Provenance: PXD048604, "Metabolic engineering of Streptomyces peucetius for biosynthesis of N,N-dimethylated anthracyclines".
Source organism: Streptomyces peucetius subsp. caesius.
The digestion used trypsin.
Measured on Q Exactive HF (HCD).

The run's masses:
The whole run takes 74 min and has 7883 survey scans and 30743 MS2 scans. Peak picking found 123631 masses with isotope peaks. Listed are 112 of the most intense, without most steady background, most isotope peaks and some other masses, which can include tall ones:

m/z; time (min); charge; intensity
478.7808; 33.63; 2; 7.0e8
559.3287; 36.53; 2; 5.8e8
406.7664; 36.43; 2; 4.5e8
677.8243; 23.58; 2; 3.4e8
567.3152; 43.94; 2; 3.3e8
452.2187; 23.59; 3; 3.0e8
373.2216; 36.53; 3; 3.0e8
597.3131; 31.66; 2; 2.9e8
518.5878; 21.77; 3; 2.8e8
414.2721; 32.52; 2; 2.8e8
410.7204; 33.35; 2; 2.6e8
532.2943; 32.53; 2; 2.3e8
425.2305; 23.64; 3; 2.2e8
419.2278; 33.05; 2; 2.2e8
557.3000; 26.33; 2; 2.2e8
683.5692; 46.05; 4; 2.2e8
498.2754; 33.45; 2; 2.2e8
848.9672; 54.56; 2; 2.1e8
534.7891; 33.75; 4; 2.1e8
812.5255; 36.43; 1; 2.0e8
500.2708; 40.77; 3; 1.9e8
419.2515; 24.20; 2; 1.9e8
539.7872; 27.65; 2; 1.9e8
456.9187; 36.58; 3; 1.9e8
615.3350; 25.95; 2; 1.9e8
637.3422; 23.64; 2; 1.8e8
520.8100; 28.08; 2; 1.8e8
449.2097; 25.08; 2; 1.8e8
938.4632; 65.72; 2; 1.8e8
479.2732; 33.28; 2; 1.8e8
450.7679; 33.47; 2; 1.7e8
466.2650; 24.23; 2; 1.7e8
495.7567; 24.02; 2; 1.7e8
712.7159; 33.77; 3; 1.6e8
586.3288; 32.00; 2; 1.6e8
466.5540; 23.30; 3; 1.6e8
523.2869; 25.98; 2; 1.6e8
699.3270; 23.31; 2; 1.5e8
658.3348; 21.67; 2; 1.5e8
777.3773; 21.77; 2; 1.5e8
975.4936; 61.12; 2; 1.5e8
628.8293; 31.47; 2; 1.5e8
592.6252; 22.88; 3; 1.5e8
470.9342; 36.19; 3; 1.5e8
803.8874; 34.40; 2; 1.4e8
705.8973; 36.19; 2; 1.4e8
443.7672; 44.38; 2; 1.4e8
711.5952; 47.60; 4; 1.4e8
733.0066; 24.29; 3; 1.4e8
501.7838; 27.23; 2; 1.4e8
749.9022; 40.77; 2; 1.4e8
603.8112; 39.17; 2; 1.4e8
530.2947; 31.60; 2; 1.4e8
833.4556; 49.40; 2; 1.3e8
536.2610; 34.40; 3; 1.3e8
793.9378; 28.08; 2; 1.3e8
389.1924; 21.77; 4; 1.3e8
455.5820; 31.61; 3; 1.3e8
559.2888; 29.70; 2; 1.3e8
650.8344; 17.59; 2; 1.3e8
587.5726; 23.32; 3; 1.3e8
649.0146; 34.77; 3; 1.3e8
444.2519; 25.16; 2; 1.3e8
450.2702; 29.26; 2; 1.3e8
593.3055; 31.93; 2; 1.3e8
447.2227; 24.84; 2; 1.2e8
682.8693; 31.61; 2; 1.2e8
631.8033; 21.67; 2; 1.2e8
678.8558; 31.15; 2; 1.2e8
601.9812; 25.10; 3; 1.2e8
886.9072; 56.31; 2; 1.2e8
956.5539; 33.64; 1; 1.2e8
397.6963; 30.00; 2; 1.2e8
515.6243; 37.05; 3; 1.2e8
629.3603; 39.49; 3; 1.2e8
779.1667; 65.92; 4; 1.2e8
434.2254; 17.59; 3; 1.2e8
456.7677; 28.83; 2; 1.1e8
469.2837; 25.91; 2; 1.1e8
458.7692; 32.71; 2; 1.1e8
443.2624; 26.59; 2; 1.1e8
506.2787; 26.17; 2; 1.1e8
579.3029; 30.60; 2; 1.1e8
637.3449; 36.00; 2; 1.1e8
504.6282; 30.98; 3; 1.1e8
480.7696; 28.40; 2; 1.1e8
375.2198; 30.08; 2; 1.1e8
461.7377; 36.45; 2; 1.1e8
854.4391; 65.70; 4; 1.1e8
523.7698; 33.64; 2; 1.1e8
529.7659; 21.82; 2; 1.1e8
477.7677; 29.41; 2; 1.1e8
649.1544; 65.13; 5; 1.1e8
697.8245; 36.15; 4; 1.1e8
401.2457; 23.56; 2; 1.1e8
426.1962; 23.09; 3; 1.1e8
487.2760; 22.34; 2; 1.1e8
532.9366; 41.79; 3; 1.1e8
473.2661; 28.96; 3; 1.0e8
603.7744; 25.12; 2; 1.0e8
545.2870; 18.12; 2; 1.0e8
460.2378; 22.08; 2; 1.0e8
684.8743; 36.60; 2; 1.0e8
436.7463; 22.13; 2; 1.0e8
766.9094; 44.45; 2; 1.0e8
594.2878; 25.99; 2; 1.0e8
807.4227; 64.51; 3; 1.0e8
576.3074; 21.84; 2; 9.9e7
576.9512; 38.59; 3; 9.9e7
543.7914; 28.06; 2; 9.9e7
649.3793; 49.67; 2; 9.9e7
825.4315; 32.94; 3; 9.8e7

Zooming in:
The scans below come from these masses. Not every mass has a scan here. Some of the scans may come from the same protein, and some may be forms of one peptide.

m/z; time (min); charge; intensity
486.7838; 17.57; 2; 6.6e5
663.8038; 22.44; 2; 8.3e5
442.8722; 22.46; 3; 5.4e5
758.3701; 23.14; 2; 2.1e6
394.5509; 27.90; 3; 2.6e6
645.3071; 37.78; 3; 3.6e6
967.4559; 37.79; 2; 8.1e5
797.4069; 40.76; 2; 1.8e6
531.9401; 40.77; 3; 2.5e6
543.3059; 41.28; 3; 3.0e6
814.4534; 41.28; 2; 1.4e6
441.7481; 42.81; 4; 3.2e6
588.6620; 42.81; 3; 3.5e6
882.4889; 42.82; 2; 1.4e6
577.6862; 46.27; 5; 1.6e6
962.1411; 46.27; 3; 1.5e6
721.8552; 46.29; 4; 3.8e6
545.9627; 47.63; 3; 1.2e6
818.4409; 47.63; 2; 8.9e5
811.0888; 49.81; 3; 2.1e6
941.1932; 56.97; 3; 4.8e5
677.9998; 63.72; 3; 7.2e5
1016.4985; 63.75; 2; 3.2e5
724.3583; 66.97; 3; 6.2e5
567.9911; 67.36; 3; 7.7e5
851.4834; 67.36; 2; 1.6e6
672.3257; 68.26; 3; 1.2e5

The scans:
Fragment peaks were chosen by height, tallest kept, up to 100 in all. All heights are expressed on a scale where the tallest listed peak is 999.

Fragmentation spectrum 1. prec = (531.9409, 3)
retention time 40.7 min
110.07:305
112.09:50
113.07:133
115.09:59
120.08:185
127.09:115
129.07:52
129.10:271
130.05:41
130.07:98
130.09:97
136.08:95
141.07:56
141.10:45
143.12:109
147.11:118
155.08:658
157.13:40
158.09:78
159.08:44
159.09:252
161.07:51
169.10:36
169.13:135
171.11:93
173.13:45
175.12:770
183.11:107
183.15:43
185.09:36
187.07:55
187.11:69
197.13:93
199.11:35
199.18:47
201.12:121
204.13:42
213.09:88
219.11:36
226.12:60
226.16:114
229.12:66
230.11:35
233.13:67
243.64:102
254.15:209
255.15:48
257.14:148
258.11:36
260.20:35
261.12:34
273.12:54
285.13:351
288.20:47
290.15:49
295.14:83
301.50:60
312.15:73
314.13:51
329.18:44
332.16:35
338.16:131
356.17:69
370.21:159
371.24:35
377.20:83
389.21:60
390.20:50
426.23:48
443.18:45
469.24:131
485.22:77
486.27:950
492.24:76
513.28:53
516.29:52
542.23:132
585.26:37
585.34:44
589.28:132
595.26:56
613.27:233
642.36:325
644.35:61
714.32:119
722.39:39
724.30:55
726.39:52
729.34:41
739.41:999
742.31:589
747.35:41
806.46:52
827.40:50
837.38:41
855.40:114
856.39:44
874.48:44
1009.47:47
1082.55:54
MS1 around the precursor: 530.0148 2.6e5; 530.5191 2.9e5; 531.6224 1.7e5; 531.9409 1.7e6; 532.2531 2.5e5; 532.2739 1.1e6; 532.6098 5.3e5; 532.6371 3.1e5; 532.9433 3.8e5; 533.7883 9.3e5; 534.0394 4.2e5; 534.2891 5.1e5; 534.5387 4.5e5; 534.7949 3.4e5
Likeliest peptide: HFAEGAELPGVPVDR
How sure: near certain
What each peak is:
110.07	immonium H
112.09	immonium R-NH3
120.08	immonium F
127.09	int(PG-CO)
129.07	int(GA)
155.08	int(PG)
158.09	y1-NH3
159.08	int(EG-CO)
169.13	int(VP-CO)
175.12	y1
187.07	int(EG)
197.13	int(VP)
219.11	int(FA)
243.64	y4^2
254.15	int(PGV)
257.14	a2
258.11	int(AEG)
273.12	y2-NH3
285.13	b2
290.15	y2
312.15	int(PVD)
338.16	b3-H2O
356.17	b3
370.21	y7^2
389.21	y3
469.24	y4-NH3
485.22	b4
486.27	y4
542.23	b5
585.34	y5
595.26	b6-H2O
613.27	b6
642.36	y6
714.32	a7
722.39	y7-NH3
724.30	b7-H2O
739.41	y7
742.31	b7
827.40	a8
837.38	b8-H2O
855.40	b8
1009.47	b10

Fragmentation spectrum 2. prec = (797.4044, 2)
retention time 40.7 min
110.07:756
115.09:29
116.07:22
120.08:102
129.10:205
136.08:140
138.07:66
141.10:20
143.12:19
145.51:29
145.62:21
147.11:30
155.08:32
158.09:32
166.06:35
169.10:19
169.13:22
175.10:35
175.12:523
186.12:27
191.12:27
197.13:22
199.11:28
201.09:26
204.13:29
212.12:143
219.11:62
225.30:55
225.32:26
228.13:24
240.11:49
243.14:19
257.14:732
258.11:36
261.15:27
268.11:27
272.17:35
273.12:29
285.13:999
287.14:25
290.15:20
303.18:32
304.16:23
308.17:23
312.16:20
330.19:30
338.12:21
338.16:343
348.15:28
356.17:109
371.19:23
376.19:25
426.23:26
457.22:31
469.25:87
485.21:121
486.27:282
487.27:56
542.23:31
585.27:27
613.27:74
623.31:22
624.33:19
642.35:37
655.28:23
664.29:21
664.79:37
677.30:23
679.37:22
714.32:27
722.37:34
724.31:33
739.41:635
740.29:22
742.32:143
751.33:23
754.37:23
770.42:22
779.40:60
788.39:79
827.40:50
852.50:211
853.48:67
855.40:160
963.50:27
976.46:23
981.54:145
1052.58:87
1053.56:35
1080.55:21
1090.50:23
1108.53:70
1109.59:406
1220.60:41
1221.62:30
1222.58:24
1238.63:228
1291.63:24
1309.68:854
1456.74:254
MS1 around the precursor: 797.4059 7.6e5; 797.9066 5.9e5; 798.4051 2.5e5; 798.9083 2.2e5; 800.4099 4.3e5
Same neutral mass as scan 1, at another charge and at about the same time. The peaks in common include scan 1's b6, b7, b8, y1, y2, y4, y6 and y7.
Likeliest peptide: HFAEGAELPGVPVDR
How sure: near certain
What each peak is:
110.07	immonium H
120.08	immonium F
155.08	int(PG)
158.09	y1-NH3
169.13	int(VP-CO)
175.12	y1
191.12	int(FA-CO)
197.13	int(VP)
201.09	int(AE)
219.11	int(FA)
243.14	int(EL)
257.14	a2
258.11	int(AEG)
273.12	y2-NH3
285.13	b2
290.15	y2
312.16	int(PVD)
338.16	b3-H2O
348.15	int(FAE)
356.17	b3
457.22	a4
469.25	y4-NH3
485.21	b4
486.27	y4
542.23	b5
613.27	b6
642.35	y6
714.32	a7
722.37	y7-NH3
724.31	b7-H2O
739.41	y7
742.32	b7
788.39	precursor-H2O^2
852.50	y8
855.40	b8
981.54	y9
1052.58	y10
1080.55	a11
1108.53	b11
1109.59	y11
1221.62	y12-NH3
1238.63	y12
1309.68	y13
1456.74	y14

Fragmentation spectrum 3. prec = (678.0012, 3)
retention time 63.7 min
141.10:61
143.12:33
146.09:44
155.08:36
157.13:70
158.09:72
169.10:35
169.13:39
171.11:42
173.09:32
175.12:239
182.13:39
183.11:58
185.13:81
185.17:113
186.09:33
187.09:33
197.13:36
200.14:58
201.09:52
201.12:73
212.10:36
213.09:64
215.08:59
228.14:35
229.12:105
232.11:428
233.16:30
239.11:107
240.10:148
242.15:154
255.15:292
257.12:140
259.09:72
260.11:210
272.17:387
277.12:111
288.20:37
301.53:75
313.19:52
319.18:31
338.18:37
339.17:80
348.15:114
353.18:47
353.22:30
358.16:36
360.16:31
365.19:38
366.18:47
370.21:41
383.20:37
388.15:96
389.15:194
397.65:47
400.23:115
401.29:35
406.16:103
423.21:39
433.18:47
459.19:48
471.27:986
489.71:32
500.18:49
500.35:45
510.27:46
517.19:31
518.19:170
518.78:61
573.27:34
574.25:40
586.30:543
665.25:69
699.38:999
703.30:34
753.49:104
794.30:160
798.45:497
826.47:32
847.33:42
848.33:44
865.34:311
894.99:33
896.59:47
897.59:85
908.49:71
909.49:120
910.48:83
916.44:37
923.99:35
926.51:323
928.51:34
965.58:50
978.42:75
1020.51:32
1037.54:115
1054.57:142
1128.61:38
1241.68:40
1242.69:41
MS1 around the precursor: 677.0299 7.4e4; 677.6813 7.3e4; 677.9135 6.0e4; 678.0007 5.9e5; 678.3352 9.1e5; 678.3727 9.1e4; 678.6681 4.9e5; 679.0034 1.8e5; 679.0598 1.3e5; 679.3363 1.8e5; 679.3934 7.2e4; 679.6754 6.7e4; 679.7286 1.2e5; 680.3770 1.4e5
Likeliest peptide: C[Carbamidomethyl]VEEFEALQQVLDAQPR
How sure: near certain
What each peak is:
157.13	int(AL-CO)
158.09	y1-NH3
173.09	int(EA-CO)
175.12	y1
185.13	int(AL)
200.14	int(QV-CO)
201.09	int(EA)
201.12	int(VE-CO)
228.14	int(QV)
229.12	int(VE)
232.11	a2
242.15	int(LQ)
255.15	y2-NH3
257.12	int(QQ)
259.09	int(EE)
260.11	b2
272.17	y2
277.12	int(EF)
313.19	int(ALQ)
348.15	int(FEA)
358.16	int(VEE)
370.21	int(LQQ)
383.20	y3-NH3
388.15	int(EEF-H2O)
389.15	b3
400.23	y3
406.16	int(EEF)
471.27	y4
500.18	b4-H2O
518.19	b4
518.78	y9-H2O^2
586.30	y5
699.38	y6
794.30	b6
798.45	y7
847.33	b7-H2O
865.34	b7
908.49	y8-H2O
909.49	y8-NH3
926.51	y8
978.42	b8
1037.54	y9-NH3
1054.57	y9

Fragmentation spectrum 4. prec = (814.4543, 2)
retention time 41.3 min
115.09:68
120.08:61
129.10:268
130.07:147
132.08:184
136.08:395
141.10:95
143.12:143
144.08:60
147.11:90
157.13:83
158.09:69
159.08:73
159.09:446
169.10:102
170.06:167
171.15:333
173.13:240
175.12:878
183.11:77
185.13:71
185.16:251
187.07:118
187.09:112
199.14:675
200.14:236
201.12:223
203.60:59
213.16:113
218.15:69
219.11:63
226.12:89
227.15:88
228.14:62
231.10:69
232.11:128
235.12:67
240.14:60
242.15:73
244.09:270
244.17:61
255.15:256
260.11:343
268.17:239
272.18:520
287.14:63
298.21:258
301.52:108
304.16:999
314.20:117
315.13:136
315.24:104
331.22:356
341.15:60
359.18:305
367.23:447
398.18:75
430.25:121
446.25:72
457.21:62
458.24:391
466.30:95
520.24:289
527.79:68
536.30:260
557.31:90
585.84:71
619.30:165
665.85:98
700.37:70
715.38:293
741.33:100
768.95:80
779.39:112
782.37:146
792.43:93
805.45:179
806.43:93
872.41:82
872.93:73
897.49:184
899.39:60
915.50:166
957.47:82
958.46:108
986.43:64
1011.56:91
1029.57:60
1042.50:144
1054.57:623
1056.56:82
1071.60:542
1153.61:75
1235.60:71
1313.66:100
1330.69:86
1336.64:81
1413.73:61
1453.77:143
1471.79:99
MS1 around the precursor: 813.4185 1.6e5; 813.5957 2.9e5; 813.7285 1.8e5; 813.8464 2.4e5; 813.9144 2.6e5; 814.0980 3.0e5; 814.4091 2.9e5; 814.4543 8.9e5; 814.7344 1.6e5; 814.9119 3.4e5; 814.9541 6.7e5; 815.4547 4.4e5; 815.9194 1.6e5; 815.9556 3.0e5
Likeliest peptide: VVVC[Carbamidomethyl]VPSGITGVERR
How sure: very likely
What each peak is:
158.09	y1-NH3
171.15	a2
175.12	y1
199.14	b2
298.21	b3
331.22	y2
359.18	int(VVC[Carbamidomethyl])
430.25	a4
458.24	b4
527.79	y10-NH3^2
536.30	y10^2
557.31	b5
585.84	y11^2
665.85	y12^2
700.37	y6-NH3
715.38	y13^2
805.45	precursor-H2O^2
1054.57	y10-NH3
1071.60	y10
1313.66	y12-NH3
1330.69	y12
1453.77	b14

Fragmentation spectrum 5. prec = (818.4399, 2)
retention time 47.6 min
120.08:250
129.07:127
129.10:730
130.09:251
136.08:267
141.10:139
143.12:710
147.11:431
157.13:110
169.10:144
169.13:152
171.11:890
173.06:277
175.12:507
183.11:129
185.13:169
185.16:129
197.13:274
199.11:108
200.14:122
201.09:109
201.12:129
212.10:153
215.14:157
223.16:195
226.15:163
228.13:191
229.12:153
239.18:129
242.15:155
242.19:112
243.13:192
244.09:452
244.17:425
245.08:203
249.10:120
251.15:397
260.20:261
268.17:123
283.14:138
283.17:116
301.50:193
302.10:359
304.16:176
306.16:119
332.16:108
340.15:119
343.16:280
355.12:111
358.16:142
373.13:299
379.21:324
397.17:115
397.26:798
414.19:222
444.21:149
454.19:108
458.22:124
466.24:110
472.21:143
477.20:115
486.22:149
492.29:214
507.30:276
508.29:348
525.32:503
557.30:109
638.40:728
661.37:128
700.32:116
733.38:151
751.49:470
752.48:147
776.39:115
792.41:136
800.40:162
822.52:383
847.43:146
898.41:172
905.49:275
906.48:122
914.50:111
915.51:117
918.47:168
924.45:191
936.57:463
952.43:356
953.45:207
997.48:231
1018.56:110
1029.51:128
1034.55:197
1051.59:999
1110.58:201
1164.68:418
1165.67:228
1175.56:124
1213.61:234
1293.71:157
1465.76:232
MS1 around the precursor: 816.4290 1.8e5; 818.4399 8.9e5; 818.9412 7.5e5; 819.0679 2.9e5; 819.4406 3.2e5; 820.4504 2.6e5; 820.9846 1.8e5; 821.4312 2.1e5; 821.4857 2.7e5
Likeliest peptide: VAGDELDNAIIQHIK
How sure: near certain
What each peak is:
129.10	y1-H2O
130.09	y1-NH3
143.12	a2
147.11	y1
171.11	b2
200.14	a3
228.13	b3
242.19	y2-H2O
244.09	int(AGD)
260.20	y2
302.10	int(GDE)
340.15	int(DEL-H2O)
343.16	b4
358.16	int(DEL)
373.13	int(AGDE)
379.21	int(IQH)
397.26	y3
444.21	a5
472.21	b5
492.29	int(IIQH)
507.30	y4-H2O
508.29	y4-NH3
525.32	y4
638.40	y5
700.32	b7
733.38	y13^2
751.49	y6
822.52	y7
936.57	y8
1034.55	y9-NH3
1051.59	y9
1164.68	y10
1293.71	y11
1465.76	y13

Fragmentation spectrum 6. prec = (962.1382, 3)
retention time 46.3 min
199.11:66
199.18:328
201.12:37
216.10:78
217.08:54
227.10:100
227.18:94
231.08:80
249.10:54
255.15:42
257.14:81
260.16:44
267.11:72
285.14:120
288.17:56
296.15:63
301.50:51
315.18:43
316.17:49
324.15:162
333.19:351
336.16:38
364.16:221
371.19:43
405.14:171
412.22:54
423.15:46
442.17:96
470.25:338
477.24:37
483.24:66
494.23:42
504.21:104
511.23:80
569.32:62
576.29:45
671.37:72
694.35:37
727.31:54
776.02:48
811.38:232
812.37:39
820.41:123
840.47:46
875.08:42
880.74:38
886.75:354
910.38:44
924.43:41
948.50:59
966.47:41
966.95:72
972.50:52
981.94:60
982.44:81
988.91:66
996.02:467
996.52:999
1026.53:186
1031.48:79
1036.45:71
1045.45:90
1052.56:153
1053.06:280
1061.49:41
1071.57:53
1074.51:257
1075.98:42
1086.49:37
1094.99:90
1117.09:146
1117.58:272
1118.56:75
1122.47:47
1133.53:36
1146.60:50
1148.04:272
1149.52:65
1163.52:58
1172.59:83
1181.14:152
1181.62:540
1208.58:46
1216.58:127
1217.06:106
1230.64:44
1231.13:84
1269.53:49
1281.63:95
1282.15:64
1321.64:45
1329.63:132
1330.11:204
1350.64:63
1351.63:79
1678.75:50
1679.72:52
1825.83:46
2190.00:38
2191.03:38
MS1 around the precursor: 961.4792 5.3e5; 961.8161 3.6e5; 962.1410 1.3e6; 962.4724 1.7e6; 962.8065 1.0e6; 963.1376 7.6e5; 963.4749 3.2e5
Likeliest peptide: LLPEHFSEYEVREGGDGEGTLVHWK
How sure: very likely
What each peak is:
199.18	a2
227.18	b2
316.17	y2-NH3
333.19	y2
364.16	int(PEH)
412.22	y7-NH3^2
470.25	y3
477.24	b8^2
511.23	int(PEHF)
569.32	y4
727.31	int(PEHFSE)
820.41	y15^2
840.47	y7
886.75	y23^3
966.47	y17^2
1026.53	y9
1074.51	y19^2
1148.04	y20^2
1149.52	b21-H2O^2
1216.58	y21^2
1329.63	y23^2

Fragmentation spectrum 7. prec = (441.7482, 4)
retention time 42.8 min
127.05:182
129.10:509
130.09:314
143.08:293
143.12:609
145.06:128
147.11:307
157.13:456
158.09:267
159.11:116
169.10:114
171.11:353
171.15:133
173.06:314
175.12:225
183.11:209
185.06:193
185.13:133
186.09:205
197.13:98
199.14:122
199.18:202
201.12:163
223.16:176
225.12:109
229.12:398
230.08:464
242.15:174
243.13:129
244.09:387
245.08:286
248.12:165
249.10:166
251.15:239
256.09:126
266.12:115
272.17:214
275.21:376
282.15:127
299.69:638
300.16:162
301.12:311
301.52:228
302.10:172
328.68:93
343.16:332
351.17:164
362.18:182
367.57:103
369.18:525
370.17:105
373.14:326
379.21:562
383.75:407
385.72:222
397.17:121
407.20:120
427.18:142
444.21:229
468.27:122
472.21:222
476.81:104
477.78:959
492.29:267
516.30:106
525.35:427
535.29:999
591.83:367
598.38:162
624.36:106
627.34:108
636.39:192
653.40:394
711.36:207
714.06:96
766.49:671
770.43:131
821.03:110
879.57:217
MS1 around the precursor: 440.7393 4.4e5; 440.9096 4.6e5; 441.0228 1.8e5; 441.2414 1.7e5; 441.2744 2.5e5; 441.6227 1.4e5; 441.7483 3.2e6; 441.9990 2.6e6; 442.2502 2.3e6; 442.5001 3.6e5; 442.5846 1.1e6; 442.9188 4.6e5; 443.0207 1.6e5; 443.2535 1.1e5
Against scan 5, this peptide measures about 128.10 Da heavier. The peaks in common include scan 5's b2, b4, b5 and y1. Shifted by that mass: that scan's y3 to 525.35 (y4 here), y4 to 653.40 (y5 here), y5 to 766.49 (y6 here), y6 to 879.57 (y7 here).
Likeliest peptide: VAGDELDNAIIQHIKK
How sure: near certain
What each peak is:
129.10	y1-H2O
130.09	y1-NH3
143.12	a2
147.11	y1
171.11	b2
244.09	int(AGD)
275.21	y2
301.12	int(DNA)
302.10	int(GDE)
343.16	b4
373.14	int(AGDE)
383.75	y6^2
444.21	a5
472.21	b5
492.29	int(IIQH)
525.35	y4
636.39	y5-NH3
653.40	y5
766.49	y6
879.57	y7

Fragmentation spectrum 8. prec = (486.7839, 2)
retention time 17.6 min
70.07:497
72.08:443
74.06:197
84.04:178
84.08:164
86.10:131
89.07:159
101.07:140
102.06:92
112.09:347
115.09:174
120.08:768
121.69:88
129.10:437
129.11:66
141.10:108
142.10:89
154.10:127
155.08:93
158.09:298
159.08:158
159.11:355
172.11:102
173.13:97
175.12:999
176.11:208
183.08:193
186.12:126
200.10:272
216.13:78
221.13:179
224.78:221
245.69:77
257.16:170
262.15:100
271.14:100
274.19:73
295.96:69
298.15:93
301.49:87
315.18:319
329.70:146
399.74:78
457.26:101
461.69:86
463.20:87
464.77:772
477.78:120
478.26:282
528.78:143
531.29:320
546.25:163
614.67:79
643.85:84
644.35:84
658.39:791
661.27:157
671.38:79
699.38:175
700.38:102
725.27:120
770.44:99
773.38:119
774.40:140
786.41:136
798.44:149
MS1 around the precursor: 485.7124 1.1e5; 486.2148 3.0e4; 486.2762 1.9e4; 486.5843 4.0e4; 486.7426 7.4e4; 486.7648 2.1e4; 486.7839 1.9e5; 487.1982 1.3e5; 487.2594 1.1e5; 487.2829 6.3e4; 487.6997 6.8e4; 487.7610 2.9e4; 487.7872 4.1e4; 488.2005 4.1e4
Likeliest peptide: TGRPTSVVR
How sure: very likely
What each peak is:
70.07	immonium P
72.08	immonium V
74.06	a1
112.09	immonium R-NH3
158.09	y1-NH3
159.08	b2
175.12	y1
257.16	y2-NH3
274.19	y2
298.15	b3-NH3
315.18	b3
329.70	y6^2
477.78	precursor-H2O^2
658.39	y6
699.38	b7
798.44	b8

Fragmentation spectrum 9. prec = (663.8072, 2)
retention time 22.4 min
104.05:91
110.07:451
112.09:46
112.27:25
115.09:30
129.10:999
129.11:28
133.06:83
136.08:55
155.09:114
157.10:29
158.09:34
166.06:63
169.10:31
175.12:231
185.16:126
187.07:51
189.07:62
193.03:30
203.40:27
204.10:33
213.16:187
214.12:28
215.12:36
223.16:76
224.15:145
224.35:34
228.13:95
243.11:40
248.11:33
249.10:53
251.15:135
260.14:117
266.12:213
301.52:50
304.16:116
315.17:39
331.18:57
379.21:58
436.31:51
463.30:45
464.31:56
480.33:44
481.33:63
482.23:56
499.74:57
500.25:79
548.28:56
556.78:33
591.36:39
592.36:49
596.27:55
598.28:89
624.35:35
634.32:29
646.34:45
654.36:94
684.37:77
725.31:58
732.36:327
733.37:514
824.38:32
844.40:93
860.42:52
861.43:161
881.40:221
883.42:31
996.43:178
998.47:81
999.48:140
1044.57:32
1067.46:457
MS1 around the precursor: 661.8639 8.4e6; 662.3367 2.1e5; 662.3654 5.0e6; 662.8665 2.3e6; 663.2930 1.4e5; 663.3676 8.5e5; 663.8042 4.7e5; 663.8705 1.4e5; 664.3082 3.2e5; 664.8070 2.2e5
Likeliest peptide: MKADGVEYEER
How sure: near certain
What each peak is:
104.05	immonium M
112.09	immonium R-NH3
129.11	immonium R
136.08	immonium Y
158.09	y1-NH3
175.12	y1
243.11	b2-NH3
260.14	b2
304.16	y2
315.17	int(KAD)
331.18	b3
596.27	y4
598.28	y10^2
725.31	y5
824.38	y6
881.40	y7
996.43	y8
1067.46	y9

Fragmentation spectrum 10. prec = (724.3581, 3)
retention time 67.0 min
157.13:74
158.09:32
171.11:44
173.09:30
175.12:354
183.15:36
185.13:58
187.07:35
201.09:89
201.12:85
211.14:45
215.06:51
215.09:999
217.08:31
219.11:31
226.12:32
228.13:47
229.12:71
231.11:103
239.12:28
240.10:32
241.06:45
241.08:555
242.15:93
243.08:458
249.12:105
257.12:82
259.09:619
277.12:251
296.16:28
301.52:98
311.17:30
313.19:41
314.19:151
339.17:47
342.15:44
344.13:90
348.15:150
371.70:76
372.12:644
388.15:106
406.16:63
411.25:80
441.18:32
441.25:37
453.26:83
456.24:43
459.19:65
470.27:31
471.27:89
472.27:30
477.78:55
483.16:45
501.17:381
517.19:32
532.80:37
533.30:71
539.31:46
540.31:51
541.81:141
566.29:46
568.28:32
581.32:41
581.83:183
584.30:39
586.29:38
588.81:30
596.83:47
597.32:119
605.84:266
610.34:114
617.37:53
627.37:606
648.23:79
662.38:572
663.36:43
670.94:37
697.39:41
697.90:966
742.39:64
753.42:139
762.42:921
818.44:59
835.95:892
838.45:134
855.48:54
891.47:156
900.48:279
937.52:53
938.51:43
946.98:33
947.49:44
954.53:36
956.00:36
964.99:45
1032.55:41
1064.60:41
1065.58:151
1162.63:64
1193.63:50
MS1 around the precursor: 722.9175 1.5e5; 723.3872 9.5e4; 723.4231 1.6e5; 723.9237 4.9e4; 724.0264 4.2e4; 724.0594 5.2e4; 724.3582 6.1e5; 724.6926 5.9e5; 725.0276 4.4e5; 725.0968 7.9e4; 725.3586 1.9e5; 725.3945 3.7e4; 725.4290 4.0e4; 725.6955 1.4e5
Likeliest peptide: C[Pyro-carbamidomethyl]VEEFEALQQVLDAQPRR
How sure: likely
What each peak is:
157.13	int(AL-CO)
158.09	y1-NH3
173.09	int(EA-CO)
175.12	y1
185.13	int(AL)
187.07	int(DA)
201.09	int(EA)
201.12	int(VE-CO)
215.09	a2
226.12	int(QP)
228.13	int(QV)
229.12	int(VE)
241.08	int(EE-H2O)
242.15	int(LQ)
243.08	b2
249.12	int(EF-CO)
257.12	int(QQ)
259.09	int(EE)
277.12	int(EF)
313.19	int(ALQ)
314.19	y5^2
344.13	a3
348.15	int(FEA)
371.70	y6^2
372.12	b3
388.15	int(EEF-H2O)
406.16	int(EEF)
411.25	y3-NH3
441.25	int(ALQQ)
453.26	int(AQPR)
456.24	int(QVLD)
477.78	y8^2
483.16	b4-H2O
501.17	b4
532.80	y9-H2O^2
533.30	y9-NH3^2
539.31	y4-NH3
541.81	y9^2
596.83	y10-H2O^2
597.32	y10-NH3^2
605.84	y10^2
610.34	y5-NH3
627.37	y5
648.23	b5
662.38	y11^2
697.90	y12^2
742.39	y6
753.42	y13-H2O^2
762.42	y13^2
835.95	y14^2
838.45	y7-NH3
855.48	y7
891.47	y15-H2O^2
900.48	y15^2
937.52	y8-NH3
956.00	y16-H2O^2
964.99	y16^2
1064.60	y9-H2O
1065.58	y9-NH3

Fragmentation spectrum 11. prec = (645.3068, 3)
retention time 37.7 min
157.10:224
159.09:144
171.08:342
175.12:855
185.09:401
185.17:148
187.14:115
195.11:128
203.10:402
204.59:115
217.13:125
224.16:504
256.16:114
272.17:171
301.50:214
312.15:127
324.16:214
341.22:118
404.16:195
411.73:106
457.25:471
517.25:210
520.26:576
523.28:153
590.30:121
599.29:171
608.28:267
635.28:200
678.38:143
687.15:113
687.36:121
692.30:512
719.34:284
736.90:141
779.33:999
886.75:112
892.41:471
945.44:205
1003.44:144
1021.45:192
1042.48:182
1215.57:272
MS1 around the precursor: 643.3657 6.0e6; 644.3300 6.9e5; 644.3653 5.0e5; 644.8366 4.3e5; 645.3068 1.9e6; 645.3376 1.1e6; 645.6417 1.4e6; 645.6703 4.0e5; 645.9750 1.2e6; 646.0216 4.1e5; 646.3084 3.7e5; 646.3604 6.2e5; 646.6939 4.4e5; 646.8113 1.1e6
Likeliest peptide: TTLDKC[Carbamidomethyl]PPELSGDVMDR
How sure: near certain
What each peak is:
175.12	y1
185.09	b2-H2O
195.11	int(PP)
203.10	b2
324.16	int(PPE)
404.16	y3-NH3
517.25	int(LDKC[Carbamidomethyl])
520.26	y4
599.29	y11-H2O^2
608.28	y11^2
635.28	y5
692.30	y6
719.34	b6
779.33	y7
892.41	y8
1003.44	y9-H2O
1021.45	y9
1042.48	b9
1215.57	y11

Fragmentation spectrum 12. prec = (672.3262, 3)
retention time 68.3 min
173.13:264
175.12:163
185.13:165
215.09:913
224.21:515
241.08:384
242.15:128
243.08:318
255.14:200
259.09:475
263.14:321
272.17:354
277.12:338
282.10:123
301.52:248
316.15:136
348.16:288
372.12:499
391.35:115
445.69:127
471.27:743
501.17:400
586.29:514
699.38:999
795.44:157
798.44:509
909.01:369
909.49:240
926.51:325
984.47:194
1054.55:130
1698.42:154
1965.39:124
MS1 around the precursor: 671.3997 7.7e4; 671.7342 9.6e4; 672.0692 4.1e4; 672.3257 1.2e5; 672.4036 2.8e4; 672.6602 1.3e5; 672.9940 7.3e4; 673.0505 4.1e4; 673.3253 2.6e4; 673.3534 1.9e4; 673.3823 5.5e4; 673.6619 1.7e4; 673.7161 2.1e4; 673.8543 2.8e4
Compared with scan 3, the neutral mass is about 17.03 Da lighter. Recurring here: scan 3's y1, y2, y4, y5, y6, y7, y8 and y9. Moved by the same mass: that scan's b2 to 243.08, b3 to 372.12, b4 to 501.17.
Likeliest peptide: C[Pyro-carbamidomethyl]VEEFEALQQVLDAQPR
How sure: likely
What each peak is:
175.12	y1
185.13	int(AL)
215.09	a2
241.08	int(EE-H2O)
243.08	b2
255.14	y2-NH3
259.09	int(EE)
272.17	y2
277.12	int(EF)
348.16	int(FEA)
372.12	b3
471.27	y4
501.17	b4
586.29	y5
699.38	y6
798.44	y7
926.51	y8
1054.55	y9

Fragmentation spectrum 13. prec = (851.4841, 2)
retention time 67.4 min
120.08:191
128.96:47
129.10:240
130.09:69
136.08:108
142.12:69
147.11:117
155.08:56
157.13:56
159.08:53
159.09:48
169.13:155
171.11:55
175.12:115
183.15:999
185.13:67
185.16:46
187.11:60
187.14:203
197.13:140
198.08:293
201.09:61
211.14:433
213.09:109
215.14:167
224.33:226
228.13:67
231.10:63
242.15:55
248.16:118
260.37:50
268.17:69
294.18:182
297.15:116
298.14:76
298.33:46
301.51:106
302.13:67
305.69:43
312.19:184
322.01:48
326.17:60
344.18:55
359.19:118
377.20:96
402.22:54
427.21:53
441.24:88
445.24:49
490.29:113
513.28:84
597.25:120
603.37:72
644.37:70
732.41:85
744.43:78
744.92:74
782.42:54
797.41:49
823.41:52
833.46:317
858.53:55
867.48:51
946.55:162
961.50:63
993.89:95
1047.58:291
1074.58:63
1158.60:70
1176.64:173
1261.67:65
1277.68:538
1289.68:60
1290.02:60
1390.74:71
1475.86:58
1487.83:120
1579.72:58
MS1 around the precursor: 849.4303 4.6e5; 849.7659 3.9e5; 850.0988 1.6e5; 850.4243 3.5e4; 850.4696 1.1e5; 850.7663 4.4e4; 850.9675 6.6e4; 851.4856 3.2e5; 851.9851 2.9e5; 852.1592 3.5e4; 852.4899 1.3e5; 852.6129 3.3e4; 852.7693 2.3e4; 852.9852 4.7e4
Likeliest peptide: LTPITETLTELLETK
How sure: near certain
What each peak is:
129.10	y1-H2O
130.09	y1-NH3
147.11	y1
187.14	a2
197.13	b2-H2O
215.14	b2
248.16	y2
294.18	b3-H2O
312.19	b3
326.17	int(ITE-H2O)
344.18	int(ITE)
359.19	y3-H2O
377.20	y3
441.24	int(PITE)
490.29	y4
603.37	y5
732.41	y6
744.43	y13^2
833.46	y7
946.55	y8
1047.58	y9
1176.64	y10
1277.68	y11
1487.83	y13

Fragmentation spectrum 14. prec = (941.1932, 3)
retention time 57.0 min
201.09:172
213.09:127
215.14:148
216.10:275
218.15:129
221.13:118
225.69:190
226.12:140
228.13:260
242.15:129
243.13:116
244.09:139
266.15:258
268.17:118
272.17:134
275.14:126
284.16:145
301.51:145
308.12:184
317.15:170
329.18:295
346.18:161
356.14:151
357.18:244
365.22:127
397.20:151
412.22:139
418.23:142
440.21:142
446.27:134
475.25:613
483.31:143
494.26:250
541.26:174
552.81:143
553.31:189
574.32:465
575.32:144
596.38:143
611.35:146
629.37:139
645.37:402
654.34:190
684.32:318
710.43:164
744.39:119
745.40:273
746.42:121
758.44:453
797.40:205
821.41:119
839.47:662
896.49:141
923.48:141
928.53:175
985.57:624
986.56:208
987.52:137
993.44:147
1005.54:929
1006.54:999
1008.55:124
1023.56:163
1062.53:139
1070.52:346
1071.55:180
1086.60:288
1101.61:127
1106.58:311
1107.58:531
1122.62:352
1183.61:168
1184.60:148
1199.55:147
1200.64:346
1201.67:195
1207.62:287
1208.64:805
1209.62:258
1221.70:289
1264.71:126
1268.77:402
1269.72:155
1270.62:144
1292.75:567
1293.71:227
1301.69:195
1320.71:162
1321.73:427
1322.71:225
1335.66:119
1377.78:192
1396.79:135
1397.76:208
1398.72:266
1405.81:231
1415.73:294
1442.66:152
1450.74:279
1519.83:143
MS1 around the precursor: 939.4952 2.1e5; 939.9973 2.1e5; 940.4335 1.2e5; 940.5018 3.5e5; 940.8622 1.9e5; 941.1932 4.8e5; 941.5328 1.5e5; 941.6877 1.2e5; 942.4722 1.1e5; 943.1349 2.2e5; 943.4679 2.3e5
Likeliest peptide: GRGIVLNEPSVVAINTNTGGILAVGAEAK isolated at M+1
How sure: near certain
What each peak is:
201.09	int(AE)
216.10	int(NT)
218.15	y2
228.13	int(LN)
244.09	int(NE)
266.15	int(PSV-H2O)
284.16	int(PSV)
317.15	int(TNT)
329.18	y3-H2O
357.18	int(LNE)
418.23	y4
475.25	y5
483.31	b5
552.81	b11-H2O^2
553.31	b11-NH3^2
574.32	y6
596.38	b6
611.35	b12^2
710.43	b7
758.44	y8
839.47	b8
928.53	y10
985.57	y11
1005.54	b10-H2O
1006.54	b10-NH3
1023.56	b10
1086.60	y12
1122.62	b11
1183.61	y13-NH3
1200.64	y13
1221.70	b12
1292.75	b13
1293.71	b27-NH3^2
1301.69	y14
1397.76	y15-H2O
1398.72	y15-NH3
1405.81	b14
1415.73	y15
1519.83	b15

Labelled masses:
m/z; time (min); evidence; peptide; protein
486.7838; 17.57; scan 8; TGRPTSVVR; DUF3516 domain-containing protein (A0ABY6I1G1)
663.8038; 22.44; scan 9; MKADGVEYEER; DUF3516 domain-containing protein (A0ABY6I1G1)
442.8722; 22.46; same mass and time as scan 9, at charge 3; MKADGVEYEER; DUF3516 domain-containing protein (A0ABY6I1G1)
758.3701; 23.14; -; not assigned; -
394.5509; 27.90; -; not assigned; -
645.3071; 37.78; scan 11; TTLDKC[Carbamidomethyl]PPELSGDVMDR; mreB
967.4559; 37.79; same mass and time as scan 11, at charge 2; TTLDKC[Carbamidomethyl]PPELSGDVMDR; mreB
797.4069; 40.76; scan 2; HFAEGAELPGVPVDR; -
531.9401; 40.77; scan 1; HFAEGAELPGVPVDR; -
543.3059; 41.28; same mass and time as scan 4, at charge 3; VVVC[Carbamidomethyl]VPSGITGVERR; mreB
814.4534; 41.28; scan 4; VVVC[Carbamidomethyl]VPSGITGVERR; mreB
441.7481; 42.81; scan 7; VAGDELDNAIIQHIKK; mreB
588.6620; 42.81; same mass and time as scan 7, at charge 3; VAGDELDNAIIQHIKK; mreB
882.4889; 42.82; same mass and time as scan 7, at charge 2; VAGDELDNAIIQHIKK; mreB
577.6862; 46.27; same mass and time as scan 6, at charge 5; LLPEHFSEYEVREGGDGEGTLVHWK; -
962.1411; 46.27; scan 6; LLPEHFSEYEVREGGDGEGTLVHWK; -
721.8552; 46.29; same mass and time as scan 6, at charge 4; LLPEHFSEYEVREGGDGEGTLVHWK; -
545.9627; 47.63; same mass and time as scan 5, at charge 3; VAGDELDNAIIQHIK; mreB
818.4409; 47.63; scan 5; VAGDELDNAIIQHIK; mreB
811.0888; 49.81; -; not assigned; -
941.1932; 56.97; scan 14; GRGIVLNEPSVVAINTNTGGILAVGAEAK isolated at M+1; mreB
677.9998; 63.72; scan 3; C[Carbamidomethyl]VEEFEALQQVLDAQPR; mreB
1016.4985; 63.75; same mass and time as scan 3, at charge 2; C[Carbamidomethyl]VEEFEALQQVLDAQPR; mreB
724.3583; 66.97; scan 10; C[Pyro-carbamidomethyl]VEEFEALQQVLDAQPRR (uncertain); mreB, if the peptide is right
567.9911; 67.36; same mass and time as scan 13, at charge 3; LTPITETLTELLETK; DUF3516 domain-containing protein (A0ABY6I1G1)
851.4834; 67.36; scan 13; LTPITETLTELLETK; DUF3516 domain-containing protein (A0ABY6I1G1)
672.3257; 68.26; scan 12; C[Pyro-carbamidomethyl]VEEFEALQQVLDAQPR (uncertain); mreB, if the peptide is right

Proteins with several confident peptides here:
- Scans 3, 4, 5, 7, 11 and 14: 6 peptides of Cell shape-determining protein MreB (mreB, A0ABY6IHJ0). These scans cover residues 23-51, 100-114, 179-194, 263-279 and 322-338 of its 339 residues. Scans 10 and 12 may belong here too.
- Scans 8, 9 and 13: 3 peptides of DUF3516 domain-containing protein (OGH68_04570, A0ABY6I1G1). These scans cover residues 211-219, 233-247 and 586-596 of its 857 residues.